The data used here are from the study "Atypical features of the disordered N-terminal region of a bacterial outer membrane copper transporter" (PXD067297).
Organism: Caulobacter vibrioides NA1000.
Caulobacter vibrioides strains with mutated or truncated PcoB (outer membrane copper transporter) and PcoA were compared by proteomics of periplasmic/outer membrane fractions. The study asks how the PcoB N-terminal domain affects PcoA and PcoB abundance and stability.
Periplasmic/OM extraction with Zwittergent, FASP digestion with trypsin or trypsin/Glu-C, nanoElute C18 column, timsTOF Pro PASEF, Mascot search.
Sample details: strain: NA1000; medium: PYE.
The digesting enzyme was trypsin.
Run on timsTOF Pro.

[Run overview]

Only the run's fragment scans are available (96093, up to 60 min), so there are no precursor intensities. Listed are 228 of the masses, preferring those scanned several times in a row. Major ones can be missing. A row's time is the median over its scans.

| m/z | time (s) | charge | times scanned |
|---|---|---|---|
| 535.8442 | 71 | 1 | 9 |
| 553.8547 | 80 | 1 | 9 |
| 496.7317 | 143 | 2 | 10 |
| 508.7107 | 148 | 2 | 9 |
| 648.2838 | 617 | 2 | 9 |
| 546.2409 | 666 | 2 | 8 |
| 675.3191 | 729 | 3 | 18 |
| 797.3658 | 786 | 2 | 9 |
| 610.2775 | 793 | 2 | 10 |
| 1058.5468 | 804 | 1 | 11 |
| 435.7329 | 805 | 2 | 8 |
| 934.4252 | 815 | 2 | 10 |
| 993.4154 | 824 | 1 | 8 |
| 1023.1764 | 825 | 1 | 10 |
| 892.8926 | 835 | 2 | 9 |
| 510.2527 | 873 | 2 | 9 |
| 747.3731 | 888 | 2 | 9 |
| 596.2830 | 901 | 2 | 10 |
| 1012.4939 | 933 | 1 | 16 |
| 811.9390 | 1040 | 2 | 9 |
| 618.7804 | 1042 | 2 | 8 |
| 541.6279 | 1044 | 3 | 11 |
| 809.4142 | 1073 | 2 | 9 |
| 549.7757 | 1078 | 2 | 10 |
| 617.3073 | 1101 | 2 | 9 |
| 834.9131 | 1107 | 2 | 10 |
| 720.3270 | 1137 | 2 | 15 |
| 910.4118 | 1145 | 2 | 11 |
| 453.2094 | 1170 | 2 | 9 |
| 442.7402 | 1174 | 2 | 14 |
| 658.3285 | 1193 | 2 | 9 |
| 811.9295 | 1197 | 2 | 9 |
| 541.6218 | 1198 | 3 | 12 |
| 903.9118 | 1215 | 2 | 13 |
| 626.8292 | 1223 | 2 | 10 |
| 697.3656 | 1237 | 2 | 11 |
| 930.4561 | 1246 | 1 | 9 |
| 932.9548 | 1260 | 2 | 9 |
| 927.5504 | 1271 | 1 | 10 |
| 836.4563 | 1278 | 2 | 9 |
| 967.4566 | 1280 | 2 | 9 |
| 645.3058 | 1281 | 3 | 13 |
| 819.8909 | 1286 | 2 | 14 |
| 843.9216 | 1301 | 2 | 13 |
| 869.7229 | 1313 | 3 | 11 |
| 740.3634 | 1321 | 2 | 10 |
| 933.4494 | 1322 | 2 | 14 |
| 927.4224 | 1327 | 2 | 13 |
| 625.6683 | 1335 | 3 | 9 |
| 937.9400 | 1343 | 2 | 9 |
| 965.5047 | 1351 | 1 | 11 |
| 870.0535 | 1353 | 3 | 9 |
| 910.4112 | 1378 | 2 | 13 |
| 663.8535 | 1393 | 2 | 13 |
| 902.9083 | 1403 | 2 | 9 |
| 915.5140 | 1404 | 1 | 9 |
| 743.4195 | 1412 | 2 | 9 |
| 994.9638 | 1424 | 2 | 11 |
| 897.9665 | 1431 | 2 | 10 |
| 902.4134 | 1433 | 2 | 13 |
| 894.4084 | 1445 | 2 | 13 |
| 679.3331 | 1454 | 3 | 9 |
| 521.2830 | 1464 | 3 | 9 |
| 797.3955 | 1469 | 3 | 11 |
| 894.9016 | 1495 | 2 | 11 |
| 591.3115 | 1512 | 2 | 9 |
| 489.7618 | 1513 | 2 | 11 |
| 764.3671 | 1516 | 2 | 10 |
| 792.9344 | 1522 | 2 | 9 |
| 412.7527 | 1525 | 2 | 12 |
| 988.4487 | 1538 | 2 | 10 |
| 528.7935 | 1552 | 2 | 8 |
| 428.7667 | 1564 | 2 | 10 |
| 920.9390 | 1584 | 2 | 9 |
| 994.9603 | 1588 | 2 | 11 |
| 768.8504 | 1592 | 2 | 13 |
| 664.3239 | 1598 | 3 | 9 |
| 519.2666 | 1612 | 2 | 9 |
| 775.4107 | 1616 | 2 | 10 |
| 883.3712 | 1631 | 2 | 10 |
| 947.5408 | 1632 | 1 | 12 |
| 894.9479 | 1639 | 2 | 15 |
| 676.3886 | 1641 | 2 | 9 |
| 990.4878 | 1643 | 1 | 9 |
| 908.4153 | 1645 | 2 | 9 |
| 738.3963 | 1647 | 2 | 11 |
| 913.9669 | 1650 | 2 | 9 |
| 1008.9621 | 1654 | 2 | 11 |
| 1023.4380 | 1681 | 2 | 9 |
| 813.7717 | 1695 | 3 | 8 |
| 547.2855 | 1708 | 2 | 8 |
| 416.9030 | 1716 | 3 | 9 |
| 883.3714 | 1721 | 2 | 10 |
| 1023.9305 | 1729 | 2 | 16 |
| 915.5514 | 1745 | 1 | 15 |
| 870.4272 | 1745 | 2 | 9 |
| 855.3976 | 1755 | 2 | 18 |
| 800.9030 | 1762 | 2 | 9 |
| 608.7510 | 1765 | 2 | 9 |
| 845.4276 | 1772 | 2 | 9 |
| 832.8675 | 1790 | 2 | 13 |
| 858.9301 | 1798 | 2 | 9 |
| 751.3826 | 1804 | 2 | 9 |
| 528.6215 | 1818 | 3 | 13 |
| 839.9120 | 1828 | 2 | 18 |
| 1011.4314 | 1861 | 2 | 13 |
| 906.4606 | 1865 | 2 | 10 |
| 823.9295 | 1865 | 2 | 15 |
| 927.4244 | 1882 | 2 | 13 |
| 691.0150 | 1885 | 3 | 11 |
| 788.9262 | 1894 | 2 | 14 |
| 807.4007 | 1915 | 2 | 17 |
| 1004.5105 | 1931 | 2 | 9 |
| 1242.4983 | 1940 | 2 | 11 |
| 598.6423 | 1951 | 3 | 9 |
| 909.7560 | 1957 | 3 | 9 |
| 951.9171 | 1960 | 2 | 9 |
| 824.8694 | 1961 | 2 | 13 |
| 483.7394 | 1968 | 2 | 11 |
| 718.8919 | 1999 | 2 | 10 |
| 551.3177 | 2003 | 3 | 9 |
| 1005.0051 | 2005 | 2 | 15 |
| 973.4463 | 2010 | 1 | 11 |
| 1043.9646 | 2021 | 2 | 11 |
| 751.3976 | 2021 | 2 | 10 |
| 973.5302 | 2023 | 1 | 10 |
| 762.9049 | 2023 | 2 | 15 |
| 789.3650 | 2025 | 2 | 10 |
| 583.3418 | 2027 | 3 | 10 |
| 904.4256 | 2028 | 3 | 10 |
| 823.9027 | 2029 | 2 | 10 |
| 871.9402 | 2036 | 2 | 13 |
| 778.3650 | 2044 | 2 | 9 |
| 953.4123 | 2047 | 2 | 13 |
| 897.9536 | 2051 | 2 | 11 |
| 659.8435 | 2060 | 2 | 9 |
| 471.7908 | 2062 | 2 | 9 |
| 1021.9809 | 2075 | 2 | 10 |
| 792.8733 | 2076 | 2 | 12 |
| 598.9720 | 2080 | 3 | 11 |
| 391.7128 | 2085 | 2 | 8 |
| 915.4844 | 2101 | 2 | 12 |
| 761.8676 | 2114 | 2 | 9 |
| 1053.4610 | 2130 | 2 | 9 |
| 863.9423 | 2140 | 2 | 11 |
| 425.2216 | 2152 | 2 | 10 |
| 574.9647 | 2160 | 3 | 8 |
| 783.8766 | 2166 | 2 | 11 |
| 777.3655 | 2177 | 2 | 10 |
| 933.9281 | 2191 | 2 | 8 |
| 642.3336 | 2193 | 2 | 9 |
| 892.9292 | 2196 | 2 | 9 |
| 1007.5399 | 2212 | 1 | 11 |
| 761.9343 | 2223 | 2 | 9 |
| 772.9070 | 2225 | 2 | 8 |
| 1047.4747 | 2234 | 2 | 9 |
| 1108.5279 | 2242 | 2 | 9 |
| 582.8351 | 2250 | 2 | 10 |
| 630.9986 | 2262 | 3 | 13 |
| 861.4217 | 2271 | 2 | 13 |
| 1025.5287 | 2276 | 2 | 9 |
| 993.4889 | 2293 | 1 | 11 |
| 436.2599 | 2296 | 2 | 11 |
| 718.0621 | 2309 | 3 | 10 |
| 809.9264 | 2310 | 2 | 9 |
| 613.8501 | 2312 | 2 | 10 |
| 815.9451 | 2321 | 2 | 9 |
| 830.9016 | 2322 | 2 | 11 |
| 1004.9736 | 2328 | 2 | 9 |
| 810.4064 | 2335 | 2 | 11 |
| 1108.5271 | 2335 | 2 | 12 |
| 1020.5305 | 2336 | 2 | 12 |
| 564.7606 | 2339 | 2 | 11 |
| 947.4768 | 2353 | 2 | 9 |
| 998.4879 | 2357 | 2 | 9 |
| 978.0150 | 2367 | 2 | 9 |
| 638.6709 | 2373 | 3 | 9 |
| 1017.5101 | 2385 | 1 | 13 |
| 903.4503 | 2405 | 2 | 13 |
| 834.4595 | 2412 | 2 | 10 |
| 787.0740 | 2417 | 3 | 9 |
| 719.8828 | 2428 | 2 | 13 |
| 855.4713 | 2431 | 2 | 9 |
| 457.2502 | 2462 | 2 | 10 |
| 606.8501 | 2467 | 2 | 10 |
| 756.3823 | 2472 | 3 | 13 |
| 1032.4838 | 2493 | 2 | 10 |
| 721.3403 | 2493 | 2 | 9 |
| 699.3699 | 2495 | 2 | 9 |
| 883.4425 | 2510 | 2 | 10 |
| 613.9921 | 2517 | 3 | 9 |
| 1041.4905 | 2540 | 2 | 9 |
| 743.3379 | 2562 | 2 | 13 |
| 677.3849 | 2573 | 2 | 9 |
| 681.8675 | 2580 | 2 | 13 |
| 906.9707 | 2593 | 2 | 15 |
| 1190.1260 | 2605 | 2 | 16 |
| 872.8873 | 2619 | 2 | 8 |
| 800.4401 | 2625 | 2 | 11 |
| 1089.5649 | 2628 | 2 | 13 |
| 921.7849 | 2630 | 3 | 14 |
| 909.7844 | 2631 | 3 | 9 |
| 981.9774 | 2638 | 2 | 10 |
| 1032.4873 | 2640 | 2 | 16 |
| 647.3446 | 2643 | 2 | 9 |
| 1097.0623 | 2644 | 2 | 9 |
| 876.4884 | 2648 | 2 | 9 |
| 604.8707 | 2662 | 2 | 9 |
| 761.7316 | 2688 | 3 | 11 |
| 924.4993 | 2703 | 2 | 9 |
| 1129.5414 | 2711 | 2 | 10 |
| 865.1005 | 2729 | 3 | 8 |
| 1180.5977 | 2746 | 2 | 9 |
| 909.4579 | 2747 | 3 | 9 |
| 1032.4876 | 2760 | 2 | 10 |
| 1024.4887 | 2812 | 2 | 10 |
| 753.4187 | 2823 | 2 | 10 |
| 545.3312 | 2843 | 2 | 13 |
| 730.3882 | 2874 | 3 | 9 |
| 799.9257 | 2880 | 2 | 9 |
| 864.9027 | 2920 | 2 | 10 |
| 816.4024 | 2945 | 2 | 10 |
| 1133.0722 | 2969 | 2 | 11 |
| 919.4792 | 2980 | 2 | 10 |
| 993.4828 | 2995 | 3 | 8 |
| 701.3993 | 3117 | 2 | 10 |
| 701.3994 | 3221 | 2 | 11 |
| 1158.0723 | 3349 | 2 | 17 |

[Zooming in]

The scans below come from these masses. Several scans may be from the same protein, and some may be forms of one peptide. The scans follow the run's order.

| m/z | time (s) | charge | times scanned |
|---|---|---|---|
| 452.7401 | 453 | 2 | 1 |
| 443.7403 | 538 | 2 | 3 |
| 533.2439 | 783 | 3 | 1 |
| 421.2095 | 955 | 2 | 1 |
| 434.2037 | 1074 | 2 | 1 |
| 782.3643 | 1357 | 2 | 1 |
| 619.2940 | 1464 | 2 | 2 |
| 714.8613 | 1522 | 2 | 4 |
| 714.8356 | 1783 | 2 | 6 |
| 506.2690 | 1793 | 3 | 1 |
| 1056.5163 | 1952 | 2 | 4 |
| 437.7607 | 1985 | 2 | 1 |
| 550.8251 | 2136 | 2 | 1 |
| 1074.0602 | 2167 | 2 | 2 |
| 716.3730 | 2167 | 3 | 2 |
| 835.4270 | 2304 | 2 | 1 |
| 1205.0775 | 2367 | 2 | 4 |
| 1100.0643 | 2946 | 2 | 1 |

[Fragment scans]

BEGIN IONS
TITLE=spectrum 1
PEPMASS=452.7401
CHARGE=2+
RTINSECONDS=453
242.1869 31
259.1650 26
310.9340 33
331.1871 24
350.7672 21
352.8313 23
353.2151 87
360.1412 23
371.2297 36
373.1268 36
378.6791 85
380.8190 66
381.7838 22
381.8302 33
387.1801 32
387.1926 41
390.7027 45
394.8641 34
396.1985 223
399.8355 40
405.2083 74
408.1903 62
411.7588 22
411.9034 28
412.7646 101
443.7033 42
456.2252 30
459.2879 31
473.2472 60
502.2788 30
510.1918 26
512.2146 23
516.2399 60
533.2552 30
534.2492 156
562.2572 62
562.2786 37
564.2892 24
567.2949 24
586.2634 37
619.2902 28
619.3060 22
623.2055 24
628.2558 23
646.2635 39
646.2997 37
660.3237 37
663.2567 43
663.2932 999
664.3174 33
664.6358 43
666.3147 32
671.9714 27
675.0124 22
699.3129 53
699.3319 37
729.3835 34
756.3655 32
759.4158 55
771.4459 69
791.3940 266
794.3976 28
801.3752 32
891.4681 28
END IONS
Interpreted peaks: 405.2083 y3 | 534.2492 y4 | 663.2932 y5 | 791.3940 y6 | 396.1985 y6(2+) | 242.1869 b2 | 371.2297 b3 | 387.1926 y3-H2O | 516.2399 y4-H2O | 646.2635 y5-NH3 | 353.2151 b3-H2O | 360.1412 int. EET
Sequence: LKEETER
Confidence in the match: good, 95%
Also possible: nothing close
Source protein: Cyclopropane-fatty-acyl-phospholipid synthase (CCNA_01494, A0A0H3C6R6)

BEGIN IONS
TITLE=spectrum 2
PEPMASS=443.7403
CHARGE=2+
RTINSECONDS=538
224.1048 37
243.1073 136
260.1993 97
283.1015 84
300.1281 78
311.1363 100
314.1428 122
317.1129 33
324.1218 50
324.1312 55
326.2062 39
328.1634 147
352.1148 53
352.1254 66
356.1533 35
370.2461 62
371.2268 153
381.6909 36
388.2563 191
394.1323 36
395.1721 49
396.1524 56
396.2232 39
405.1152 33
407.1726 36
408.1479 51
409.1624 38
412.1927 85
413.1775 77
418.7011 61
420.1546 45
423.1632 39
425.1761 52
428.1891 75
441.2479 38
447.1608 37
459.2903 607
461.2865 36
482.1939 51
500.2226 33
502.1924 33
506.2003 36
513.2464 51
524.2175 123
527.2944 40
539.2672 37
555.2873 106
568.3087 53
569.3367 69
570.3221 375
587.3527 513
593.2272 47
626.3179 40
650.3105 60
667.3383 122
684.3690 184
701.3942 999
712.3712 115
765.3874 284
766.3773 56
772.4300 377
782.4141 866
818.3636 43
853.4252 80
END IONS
Interpreted peaks: 260.1993 y2 | 388.2563 y3 | 459.2903 y4 | 587.3527 y5 | 701.3942 y6 | 772.4300 y7 | 300.1281 b3 | 428.1891 b4 | 370.2461 y3-H2O | 371.2268 y3-NH3 | 570.3221 y5-NH3 | 684.3690 y6-NH3 | 283.1015 b3-NH3 | 482.1939 b5-NH3 | 243.1073 int. NQ | 328.1634 int. QAQ | 441.2479 int. QAQI
Sequence: NANQAQIK
Confidence in the match: firm, 99%
Also possible: nothing close
Source protein: TonB-dependent receptor (CCNA_03227, A0A0H3CB54)

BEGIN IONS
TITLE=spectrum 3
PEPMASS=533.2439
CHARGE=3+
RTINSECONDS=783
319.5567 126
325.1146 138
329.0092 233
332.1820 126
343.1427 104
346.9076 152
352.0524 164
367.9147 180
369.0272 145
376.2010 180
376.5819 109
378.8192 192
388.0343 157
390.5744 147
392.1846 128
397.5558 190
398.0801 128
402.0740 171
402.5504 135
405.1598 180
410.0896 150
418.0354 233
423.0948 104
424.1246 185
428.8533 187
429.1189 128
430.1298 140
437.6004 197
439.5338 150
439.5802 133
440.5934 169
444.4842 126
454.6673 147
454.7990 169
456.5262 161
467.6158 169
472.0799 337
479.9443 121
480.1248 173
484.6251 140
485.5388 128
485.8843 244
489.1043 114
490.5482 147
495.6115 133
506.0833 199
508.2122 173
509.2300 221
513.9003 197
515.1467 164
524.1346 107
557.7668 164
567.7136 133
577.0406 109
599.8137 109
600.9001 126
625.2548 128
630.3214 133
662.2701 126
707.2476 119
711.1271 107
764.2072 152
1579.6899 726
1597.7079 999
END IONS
Interpreted peaks: none
Sequence: unknown

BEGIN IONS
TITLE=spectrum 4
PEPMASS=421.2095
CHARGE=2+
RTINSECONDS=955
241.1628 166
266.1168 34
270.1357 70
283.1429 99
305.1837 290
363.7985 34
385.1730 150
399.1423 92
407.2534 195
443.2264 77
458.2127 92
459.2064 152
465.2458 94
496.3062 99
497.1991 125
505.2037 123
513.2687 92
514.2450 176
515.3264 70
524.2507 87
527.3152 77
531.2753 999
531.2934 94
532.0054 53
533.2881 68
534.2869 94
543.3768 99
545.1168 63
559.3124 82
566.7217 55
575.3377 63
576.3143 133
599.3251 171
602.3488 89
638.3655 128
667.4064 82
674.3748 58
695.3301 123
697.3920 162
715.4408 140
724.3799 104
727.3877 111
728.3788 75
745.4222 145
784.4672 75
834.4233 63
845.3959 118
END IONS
Interpreted peaks: 305.1837 y3 | 531.2753 y5 | 513.2687 y5-H2O | 514.2450 y5-NH3 | 283.1429 a2 | 385.1730 int. PESA
Sequence: FYPESAK
Confidence in the match: speculative, 30%
Also possible: nothing close
Source protein: TonB-dependent receptor (CCNA_03227, A0A0H3CB54), if the peptide is right

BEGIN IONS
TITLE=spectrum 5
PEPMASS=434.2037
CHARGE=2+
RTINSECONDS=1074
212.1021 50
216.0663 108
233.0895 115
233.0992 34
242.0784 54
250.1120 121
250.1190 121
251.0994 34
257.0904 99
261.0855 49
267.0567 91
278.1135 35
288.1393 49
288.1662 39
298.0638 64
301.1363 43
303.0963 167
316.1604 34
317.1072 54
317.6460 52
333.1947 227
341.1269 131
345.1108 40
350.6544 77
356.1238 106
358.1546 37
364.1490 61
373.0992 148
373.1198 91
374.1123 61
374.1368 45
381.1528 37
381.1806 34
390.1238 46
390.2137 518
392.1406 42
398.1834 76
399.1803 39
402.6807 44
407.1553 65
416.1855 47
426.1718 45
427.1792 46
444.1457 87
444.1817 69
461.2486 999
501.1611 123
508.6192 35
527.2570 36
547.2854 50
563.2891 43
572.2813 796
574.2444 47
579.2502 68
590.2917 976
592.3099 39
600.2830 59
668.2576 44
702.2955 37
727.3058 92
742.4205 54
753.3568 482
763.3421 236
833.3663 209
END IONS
Interpreted peaks: 333.1947 y2 | 390.2137 y3 | 461.2486 y4 | 590.2917 y5 | 753.3568 y6 | 278.1135 b2 | 407.1553 b3 | 572.2813 y5-H2O | 261.0855 b2-NH3 | 390.1238 b3-NH3 | 250.1190 a2 | 364.1490 int. YEA
Sequence: NYEAGWK
Confidence in the match: firm, 99%
Also possible: nothing close
Source protein: TonB-dependent receptor (CCNA_03227, A0A0H3CB54)

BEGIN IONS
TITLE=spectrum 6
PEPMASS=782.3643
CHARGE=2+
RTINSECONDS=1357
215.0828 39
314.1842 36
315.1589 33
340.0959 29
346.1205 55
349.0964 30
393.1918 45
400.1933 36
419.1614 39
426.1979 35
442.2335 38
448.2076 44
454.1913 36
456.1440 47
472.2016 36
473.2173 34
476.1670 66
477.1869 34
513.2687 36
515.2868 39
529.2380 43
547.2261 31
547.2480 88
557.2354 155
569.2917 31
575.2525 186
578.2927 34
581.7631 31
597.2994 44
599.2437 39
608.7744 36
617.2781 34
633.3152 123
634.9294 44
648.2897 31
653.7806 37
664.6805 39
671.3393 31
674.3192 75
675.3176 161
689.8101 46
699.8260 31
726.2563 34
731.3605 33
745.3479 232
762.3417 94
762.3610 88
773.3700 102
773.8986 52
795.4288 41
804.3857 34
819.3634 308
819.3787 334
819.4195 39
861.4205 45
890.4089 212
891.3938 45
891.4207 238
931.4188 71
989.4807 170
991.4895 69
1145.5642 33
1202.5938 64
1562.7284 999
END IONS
Interpreted peaks: 633.3152 y5 | 762.3610 y6 | 819.3787 y7 | 890.4089 y8 | 989.4807 y9 | 1145.5642 y11 | 1202.5938 y12 | 419.1614 b4 | 575.2525 b6 | 674.3192 b7 | 745.3479 b8 | 931.4188 b10 | 215.0828 b2-H2O | 557.2354 b6-H2O | 773.3700 prec-H2O(2+)
Sequence: MTEGGVVAGEAC[+57.0215]VQR
Confidence in the match: firm, 99%
Also possible: nothing close
Source protein: Glyoxalase superfamily protein (CCNA_00300, A0A0H3C485)

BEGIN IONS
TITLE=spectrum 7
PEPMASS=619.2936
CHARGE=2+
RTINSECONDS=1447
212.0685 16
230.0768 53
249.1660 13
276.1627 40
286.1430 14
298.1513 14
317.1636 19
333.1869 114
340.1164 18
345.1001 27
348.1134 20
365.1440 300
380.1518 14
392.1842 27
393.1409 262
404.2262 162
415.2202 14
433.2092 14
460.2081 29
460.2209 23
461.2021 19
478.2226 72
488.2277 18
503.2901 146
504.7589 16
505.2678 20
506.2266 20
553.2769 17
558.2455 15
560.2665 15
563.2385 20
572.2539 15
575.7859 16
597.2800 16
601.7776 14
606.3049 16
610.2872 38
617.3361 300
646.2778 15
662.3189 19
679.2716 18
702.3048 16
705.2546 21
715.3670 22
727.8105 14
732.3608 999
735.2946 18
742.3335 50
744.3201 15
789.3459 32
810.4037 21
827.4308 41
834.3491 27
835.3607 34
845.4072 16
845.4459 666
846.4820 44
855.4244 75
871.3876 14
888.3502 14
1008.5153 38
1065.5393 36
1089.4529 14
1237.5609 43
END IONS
Interpreted peaks: 276.1627 y2 | 333.1869 y3 | 404.2262 y4 | 503.2901 y5 | 617.3361 y6 | 732.3608 y7 | 845.4459 y8 | 1008.5153 y9 | 504.7589 y9(2+) | 1065.5393 y10 | 230.0768 b3 | 393.1409 b4 | 506.2266 b5 | 735.2946 b7 | 834.3491 b8 | 827.4308 y8-H2O | 553.2769 y11-NH3(2+) | 212.0685 b3-H2O | 365.1440 a4 | 610.2872 prec-H2O(2+) | 392.1842 int. YID
Sequence: DGGYIDNVAGTR
Confidence in the match: firm, 99%
Also possible: nothing close
Source protein: TonB-dependent receptor (CCNA_03227, A0A0H3CB54)

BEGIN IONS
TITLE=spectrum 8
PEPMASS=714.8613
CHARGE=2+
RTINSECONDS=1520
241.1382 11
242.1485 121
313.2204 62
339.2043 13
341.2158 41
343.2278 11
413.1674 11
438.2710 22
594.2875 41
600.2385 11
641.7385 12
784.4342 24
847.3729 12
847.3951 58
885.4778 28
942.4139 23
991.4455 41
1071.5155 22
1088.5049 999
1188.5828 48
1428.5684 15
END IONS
Interpreted peaks: 847.3951 y7 | 991.4455 y9 | 1088.5049 y10 | 594.2875 y11(2+) | 242.1485 b3 | 341.2158 b4 | 438.2710 b5 | 313.2204 a4 | 600.2385 int. PGSPC[+57.0215]T
Sequence: AAVVPGSPC[+57.0215]TNLDK
Confidence in the match: good, 90%
Also possible: nothing close
Source protein: TonB-dependent receptor (CCNA_03227, A0A0H3CB54)

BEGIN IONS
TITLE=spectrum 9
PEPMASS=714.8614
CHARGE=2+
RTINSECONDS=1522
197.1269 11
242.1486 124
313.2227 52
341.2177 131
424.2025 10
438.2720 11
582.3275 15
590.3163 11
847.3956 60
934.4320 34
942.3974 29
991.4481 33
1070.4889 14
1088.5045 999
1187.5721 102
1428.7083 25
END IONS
The same precursor as scan 8 and at about the same time. Shared peaks include scan 8's b3, b4, b5, y7, y9 and y10.
Interpreted peaks: 590.3163 y5 | 847.3956 y7 | 424.2025 y7(2+) | 934.4320 y8 | 991.4481 y9 | 1088.5045 y10 | 1187.5721 y11 | 242.1486 b3 | 341.2177 b4 | 438.2720 b5 | 582.3275 b7 | 1070.4889 y10-H2O | 313.2227 a4 | 1428.7083 prec | 197.1269 int. VP
Sequence: AAVVPGSPC[+57.0215]TNLDK
Confidence in the match: good, 90%
Also possible: nothing close
Source protein: TonB-dependent receptor (CCNA_03227, A0A0H3CB54)

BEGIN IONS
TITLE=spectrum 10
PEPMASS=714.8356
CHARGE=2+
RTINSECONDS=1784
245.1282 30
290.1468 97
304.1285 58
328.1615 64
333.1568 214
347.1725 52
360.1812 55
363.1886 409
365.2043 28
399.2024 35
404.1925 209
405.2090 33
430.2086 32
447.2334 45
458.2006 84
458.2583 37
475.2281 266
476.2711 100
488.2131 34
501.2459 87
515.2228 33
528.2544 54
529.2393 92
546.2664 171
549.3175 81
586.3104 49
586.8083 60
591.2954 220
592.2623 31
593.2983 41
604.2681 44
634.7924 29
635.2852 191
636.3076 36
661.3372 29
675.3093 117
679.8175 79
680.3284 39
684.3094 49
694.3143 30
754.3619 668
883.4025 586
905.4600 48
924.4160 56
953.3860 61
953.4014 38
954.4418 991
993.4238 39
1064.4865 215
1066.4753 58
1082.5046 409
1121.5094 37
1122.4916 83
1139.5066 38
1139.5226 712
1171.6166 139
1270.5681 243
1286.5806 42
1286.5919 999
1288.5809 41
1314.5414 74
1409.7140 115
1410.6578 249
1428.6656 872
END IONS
Interpreted peaks: 363.1886 y3 | 476.2711 y4 | 591.2954 y5 | 754.3619 y6 | 883.4025 y7 | 954.4418 y8 | 1082.5046 y9 | 1139.5226 y10 | 1286.5919 y11 | 290.1468 b3 | 347.1725 b4 | 475.2281 b5 | 546.2664 b6 | 675.3093 b7 | 953.4014 b9 | 1066.4753 b10 | 458.2583 y4-H2O | 1064.4865 y9-H2O | 1121.5094 y10-H2O | 1122.4916 y10-NH3 | 634.7924 y11-H2O(2+) | 635.2852 y11-NH3(2+) | 458.2006 b5-NH3 | 528.2544 b6-H2O | 529.2393 b6-NH3 | 447.2334 a5 | 1428.6656 prec | 333.1568 int. FGQ | 404.1925 int. AFGQ
Sequence: AAFGQAEYDITDK
Confidence in the match: firm, 99%
Also possible: nothing close
Source protein: TonB-dependent receptor (CCNA_03227, A0A0H3CB54)

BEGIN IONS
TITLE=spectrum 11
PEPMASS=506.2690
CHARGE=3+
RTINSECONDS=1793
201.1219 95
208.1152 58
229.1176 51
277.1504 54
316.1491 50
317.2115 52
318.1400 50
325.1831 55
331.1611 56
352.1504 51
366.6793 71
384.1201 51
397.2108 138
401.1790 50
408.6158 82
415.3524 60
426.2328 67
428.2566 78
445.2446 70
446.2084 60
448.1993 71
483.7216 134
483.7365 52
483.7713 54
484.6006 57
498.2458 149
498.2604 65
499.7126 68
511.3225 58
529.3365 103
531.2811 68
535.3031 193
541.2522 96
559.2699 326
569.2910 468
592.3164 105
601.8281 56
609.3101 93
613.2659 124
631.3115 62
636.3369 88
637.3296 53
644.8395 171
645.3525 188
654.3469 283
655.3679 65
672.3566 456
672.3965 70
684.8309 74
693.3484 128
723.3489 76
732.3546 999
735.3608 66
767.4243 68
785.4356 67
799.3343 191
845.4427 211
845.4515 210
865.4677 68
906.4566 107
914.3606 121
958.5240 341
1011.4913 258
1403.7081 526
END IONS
Interpreted peaks: 397.2108 y3 | 498.2604 y4 | 569.2910 y5 | 732.3546 y6 | 366.6793 y6(2+) | 845.4427 y7 | 958.5240 y8 | 644.8395 y11(2+) | 1403.7081 y12 | 229.1176 b2 | 316.1491 b3 | 559.2699 b5 | 672.3566 b6 | 785.4356 b7 | 535.3031 y9-NH3(2+) | 592.3164 y10-H2O(2+) | 636.3369 y11-NH3(2+) | 693.3484 y12-H2O(2+) | 541.2522 b5-H2O | 654.3469 b6-H2O | 767.4243 b7-H2O | 201.1219 a2 | 331.1611 int. SDK | 352.1504 int. TYS
Sequence: LDSDKLIYATYSK
Confidence in the match: firm, 99%
Also possible: nothing close
Source protein: TonB-dependent receptor (CCNA_03227, A0A0H3CB54)

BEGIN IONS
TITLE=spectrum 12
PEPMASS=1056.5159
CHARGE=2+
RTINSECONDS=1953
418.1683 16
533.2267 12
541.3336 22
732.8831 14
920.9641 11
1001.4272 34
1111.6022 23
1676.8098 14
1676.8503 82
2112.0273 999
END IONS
Interpreted peaks: 541.3336 y5 | 1111.6022 y11 | 732.8831 y15(2+) | 1676.8503 y17 | 533.2267 b6 | 1001.4272 b11 | 418.1683 b5-H2O | 2112.0273 prec
Sequence: GSAGYPDGPQAPDGTSLPVTPK
Confidence in the match: tentative, 60%
Also possible: nothing close
Source protein: TonB-dependent receptor (CCNA_03227, A0A0H3CB54), if the peptide is right

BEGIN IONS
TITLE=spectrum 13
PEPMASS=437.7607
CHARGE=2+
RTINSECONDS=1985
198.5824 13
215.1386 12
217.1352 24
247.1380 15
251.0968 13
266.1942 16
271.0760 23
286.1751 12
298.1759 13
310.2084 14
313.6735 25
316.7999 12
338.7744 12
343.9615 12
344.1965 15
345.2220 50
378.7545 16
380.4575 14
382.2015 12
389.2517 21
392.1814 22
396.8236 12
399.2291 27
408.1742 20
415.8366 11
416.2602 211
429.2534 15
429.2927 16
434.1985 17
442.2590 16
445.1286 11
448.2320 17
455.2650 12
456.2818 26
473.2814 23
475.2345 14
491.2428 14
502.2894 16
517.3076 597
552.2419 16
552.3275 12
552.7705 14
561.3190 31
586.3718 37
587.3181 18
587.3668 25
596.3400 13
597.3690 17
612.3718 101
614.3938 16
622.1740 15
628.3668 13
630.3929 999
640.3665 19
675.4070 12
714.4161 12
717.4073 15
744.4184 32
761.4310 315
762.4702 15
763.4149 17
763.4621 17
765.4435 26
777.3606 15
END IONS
Interpreted peaks: 345.2220 y3 | 416.2602 y4 | 517.3076 y5 | 630.3929 y6 | 761.4310 y7 | 587.3181 b6 | 399.2291 y4-NH3 | 217.1352 a2 | 215.1386 int. LT | 286.1751 int. LTA
Sequence: LMLTAGIR
Confidence in the match: firm, 99%
Also possible: nothing close
Source protein: TonB-dependent receptor (CCNA_03227, A0A0H3CB54)

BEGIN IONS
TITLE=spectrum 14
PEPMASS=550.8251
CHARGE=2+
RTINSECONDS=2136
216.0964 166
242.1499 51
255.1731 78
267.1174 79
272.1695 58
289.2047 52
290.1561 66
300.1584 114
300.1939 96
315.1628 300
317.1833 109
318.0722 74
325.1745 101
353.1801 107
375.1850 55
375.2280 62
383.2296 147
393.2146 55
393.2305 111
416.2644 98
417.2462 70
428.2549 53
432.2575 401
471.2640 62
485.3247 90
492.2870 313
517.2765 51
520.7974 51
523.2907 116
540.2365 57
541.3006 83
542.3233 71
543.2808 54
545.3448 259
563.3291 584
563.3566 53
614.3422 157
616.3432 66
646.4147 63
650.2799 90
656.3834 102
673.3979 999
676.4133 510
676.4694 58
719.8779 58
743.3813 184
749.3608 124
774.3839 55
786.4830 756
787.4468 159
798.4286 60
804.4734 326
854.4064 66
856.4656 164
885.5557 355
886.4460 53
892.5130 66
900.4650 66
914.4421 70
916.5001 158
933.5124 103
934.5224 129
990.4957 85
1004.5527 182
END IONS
Interpreted peaks: 375.2280 y3 | 432.2575 y4 | 545.3448 y5 | 673.3979 y6 | 786.4830 y7 | 885.5557 y8 | 216.0964 b2 | 315.1628 b3 | 428.2549 b4 | 656.3834 y6-NH3
Sequence: TNVIQLGLSR
Confidence in the match: firm, 99%
Also possible: nothing close
Source protein: Cyclopropane-fatty-acyl-phospholipid synthase (CCNA_01494, A0A0H3C6R6)

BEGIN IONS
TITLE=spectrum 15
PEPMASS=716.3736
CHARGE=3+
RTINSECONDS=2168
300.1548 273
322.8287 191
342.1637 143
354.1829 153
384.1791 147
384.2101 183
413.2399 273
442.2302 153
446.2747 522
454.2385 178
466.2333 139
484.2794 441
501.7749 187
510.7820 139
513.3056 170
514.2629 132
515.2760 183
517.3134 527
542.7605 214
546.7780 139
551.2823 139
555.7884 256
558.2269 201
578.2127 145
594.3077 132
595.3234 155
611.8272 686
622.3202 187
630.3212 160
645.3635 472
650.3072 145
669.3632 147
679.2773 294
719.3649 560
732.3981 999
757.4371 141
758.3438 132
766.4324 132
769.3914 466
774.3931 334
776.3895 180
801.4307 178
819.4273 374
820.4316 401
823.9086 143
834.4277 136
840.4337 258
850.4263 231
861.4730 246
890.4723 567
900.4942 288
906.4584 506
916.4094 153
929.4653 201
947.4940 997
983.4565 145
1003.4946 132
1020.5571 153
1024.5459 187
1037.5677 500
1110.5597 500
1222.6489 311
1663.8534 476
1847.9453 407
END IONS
Interpreted peaks: 446.2747 y4 | 517.3134 y5 | 645.3635 y6 | 732.3981 y7 | 819.4273 y8 | 890.4723 y9 | 947.4940 y10 | 1110.5597 y11 | 555.7884 y11(2+) | 1663.8534 y17 | 1847.9453 y19 | 300.1548 b3 | 413.2399 b4 | 484.2794 b5 | 1037.5677 b11 | 801.4307 y8-H2O | 929.4653 y10-H2O | 546.7780 y11-H2O(2+) | 823.9086 y17-NH3(2+) | 906.4584 b10-H2O
Sequence: VEALAGPQGTLYGASSQAGTLR
Confidence in the match: firm, 99%
Also possible: nothing close
Source protein: TonB-dependent receptor (CCNA_03227, A0A0H3CB54)

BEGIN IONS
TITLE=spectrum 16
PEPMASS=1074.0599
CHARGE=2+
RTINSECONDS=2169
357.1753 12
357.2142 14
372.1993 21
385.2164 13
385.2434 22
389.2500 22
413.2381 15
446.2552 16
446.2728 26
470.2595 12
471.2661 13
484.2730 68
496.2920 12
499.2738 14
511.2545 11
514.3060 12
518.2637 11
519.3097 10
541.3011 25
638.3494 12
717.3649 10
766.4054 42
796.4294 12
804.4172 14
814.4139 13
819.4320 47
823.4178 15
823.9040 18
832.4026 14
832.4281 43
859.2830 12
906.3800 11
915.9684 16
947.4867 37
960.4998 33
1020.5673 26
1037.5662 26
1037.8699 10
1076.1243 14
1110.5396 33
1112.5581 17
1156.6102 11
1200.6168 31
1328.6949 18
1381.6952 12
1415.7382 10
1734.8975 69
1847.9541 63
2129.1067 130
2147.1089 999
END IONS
Same neutral mass as scan 15, at another charge and at about the same time. The peaks in common include that scan's b4, b5, b11, y4, y8, y10, y11 and y19.
Interpreted peaks: 389.2500 y3 | 446.2728 y4 | 819.4320 y8 | 947.4867 y10 | 1110.5396 y11 | 1381.6952 y14 | 832.4281 y17(2+) | 1734.8975 y18 | 1847.9541 y19 | 413.2381 b4 | 484.2730 b5 | 541.3011 b6 | 638.3494 b7 | 766.4054 b8 | 823.4178 b9 | 1037.5662 b11 | 1200.6168 b12 | 1328.6949 b14 | 1415.7382 b15 | 823.9040 y17-NH3(2+) | 915.9684 y19-NH3(2+) | 385.2434 a4 | 2147.1089 prec
Sequence: VEALAGPQGTLYGASSQAGTLR
Confidence in the match: firm, 99%
Also possible: nothing close
Source protein: TonB-dependent receptor (CCNA_03227, A0A0H3CB54)

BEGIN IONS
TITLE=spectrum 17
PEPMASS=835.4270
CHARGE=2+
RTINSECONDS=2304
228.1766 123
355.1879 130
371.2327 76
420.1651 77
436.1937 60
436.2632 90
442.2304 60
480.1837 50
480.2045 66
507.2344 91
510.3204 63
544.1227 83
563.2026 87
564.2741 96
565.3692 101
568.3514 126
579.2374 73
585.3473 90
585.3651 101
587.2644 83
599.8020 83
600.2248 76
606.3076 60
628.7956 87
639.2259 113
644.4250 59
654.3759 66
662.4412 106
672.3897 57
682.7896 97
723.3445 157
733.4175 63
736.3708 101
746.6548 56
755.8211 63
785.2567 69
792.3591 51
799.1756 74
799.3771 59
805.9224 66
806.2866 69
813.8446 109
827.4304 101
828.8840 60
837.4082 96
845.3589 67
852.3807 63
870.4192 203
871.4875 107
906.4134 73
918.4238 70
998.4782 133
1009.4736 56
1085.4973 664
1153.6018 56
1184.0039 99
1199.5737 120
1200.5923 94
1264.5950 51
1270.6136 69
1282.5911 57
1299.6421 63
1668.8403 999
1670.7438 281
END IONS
Interpreted peaks: 799.3771 y6 | 870.4192 y7 | 998.4782 y8 | 1085.4973 y9 | 599.8020 y10(2+) | 1299.6421 y11 | 371.2327 b4 | 585.3651 b6 | 672.3897 b7 | 871.4875 b9 | 654.3759 b7-H2O
Sequence: VTGITISQAQYDFAR
Confidence in the match: good, 90%
Also possible: nothing close
Source protein: Cyclopropane-fatty-acyl-phospholipid synthase (CCNA_01494, A0A0H3C6R6)

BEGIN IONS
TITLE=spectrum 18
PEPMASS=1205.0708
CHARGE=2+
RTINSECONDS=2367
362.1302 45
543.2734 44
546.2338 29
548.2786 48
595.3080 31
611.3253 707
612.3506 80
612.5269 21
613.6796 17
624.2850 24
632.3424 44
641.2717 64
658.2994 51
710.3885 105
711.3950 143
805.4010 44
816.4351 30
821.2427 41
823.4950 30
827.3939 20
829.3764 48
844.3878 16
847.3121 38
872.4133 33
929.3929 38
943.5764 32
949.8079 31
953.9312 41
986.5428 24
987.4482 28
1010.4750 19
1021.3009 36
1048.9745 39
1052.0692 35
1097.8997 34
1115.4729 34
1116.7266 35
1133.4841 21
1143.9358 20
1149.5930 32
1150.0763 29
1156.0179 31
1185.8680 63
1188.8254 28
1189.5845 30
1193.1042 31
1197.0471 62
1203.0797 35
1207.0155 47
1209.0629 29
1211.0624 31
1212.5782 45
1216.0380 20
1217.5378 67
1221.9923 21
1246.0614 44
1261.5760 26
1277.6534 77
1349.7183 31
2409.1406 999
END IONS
Interpreted peaks: 611.3253 y5 | 710.3885 y6 | 986.5428 y8 | 1149.5930 y9 | 1277.6534 y10 | 658.2994 b6 | 844.3878 b8 | 641.2717 b6-NH3 | 1115.4729 b11-NH3
Sequence: NAQC[+57.0215]AISVC[+57.0215]GAQYYIVPNQPR
Confidence in the match: good, 90%
Also possible: nothing close
Source protein: TonB-dependent receptor (CCNA_03227, A0A0H3CB54)

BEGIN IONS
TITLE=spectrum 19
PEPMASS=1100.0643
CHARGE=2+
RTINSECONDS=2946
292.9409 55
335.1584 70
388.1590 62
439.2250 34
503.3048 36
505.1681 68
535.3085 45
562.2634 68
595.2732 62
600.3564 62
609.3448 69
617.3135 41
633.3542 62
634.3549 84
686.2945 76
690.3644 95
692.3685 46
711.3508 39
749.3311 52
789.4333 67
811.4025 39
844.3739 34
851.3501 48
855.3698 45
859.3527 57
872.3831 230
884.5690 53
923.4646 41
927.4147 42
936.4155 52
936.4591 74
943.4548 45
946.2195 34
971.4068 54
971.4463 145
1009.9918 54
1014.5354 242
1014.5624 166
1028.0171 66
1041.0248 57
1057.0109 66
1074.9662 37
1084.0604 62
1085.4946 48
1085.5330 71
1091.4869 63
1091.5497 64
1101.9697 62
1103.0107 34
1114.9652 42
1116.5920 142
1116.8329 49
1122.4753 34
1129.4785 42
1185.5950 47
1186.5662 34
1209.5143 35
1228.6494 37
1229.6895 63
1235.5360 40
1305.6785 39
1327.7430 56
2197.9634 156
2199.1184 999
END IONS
Interpreted peaks: 690.3644 y6 | 789.4333 y7 | 1014.5354 y9 | 1228.6494 y11 | 1327.7430 y12 | 686.2945 b6 | 872.3831 b7 | 971.4463 b8 | 1185.5950 b10 | 439.2250 b4-H2O | 943.4548 a8 | 1091.5497 prec-NH3(2+) | 2199.1184 prec
Sequence: VELDDNWVITPQVMGQVQK
Confidence in the match: good, 90%
Also possible: nothing close
Source protein: TonB-dependent receptor (CCNA_03227, A0A0H3CB54)

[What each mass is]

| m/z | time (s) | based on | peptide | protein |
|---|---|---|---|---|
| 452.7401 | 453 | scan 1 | LKEETER | Cyclopropane-fatty-acyl-phospholipid synthase (A0A0H3C6R6) |
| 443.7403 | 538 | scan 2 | NANQAQIK | TonB-dependent receptor (A0A0H3CB54) |
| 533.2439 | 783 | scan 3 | unlabelled | - |
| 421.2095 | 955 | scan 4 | FYPESAK (only a guess) | TonB-dependent receptor (A0A0H3CB54), if the peptide is right |
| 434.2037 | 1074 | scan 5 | NYEAGWK | TonB-dependent receptor (A0A0H3CB54) |
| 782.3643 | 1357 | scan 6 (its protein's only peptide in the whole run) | MTEGGVVAGEAC[+57.0215]VQR | Glyoxalase superfamily protein (A0A0H3C485) (rests on one peptide) |
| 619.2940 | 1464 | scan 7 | DGGYIDNVAGTR | TonB-dependent receptor (A0A0H3CB54) |
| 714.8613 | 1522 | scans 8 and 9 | AAVVPGSPC[+57.0215]TNLDK | TonB-dependent receptor (A0A0H3CB54) |
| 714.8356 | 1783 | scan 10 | AAFGQAEYDITDK | TonB-dependent receptor (A0A0H3CB54) |
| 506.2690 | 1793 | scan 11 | LDSDKLIYATYSK | TonB-dependent receptor (A0A0H3CB54) |
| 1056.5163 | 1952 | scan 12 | GSAGYPDGPQAPDGTSLPVTPK (uncertain) | TonB-dependent receptor (A0A0H3CB54), if the peptide is right |
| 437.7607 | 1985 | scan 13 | LMLTAGIR | TonB-dependent receptor (A0A0H3CB54) |
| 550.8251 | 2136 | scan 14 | TNVIQLGLSR | Cyclopropane-fatty-acyl-phospholipid synthase (A0A0H3C6R6) |
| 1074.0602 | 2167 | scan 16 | VEALAGPQGTLYGASSQAGTLR | TonB-dependent receptor (A0A0H3CB54) |
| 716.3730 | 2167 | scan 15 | VEALAGPQGTLYGASSQAGTLR | TonB-dependent receptor (A0A0H3CB54) |
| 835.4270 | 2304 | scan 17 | VTGITISQAQYDFAR | Cyclopropane-fatty-acyl-phospholipid synthase (A0A0H3C6R6) |
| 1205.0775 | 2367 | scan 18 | NAQC[+57.0215]AISVC[+57.0215]GAQYYIVPNQPR | TonB-dependent receptor (A0A0H3CB54) |
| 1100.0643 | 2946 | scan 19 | VELDDNWVITPQVMGQVQK | TonB-dependent receptor (A0A0H3CB54) |

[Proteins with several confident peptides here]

- Scans 1, 14 and 17: 3 peptides of Cyclopropane-fatty-acyl-phospholipid synthase (CCNA_01494, A0A0H3C6R6). These scans cover residues 223-237, 335-341 and 403-412 of its 413 residues.
- Scans 2, 5, 7, 8, 9, 10, 11, 13, 15, 16, 18 and 19: 10 peptides of TonB-dependent receptor (CCNA_03227, A0A0H3CB54). These scans cover residues 145-166, 220-231, 270-288, 452-472, 501-514, 531-543, 566-572, 609-616 and 766-786 of its 796 residues. Scans 4 and 12 may belong here too.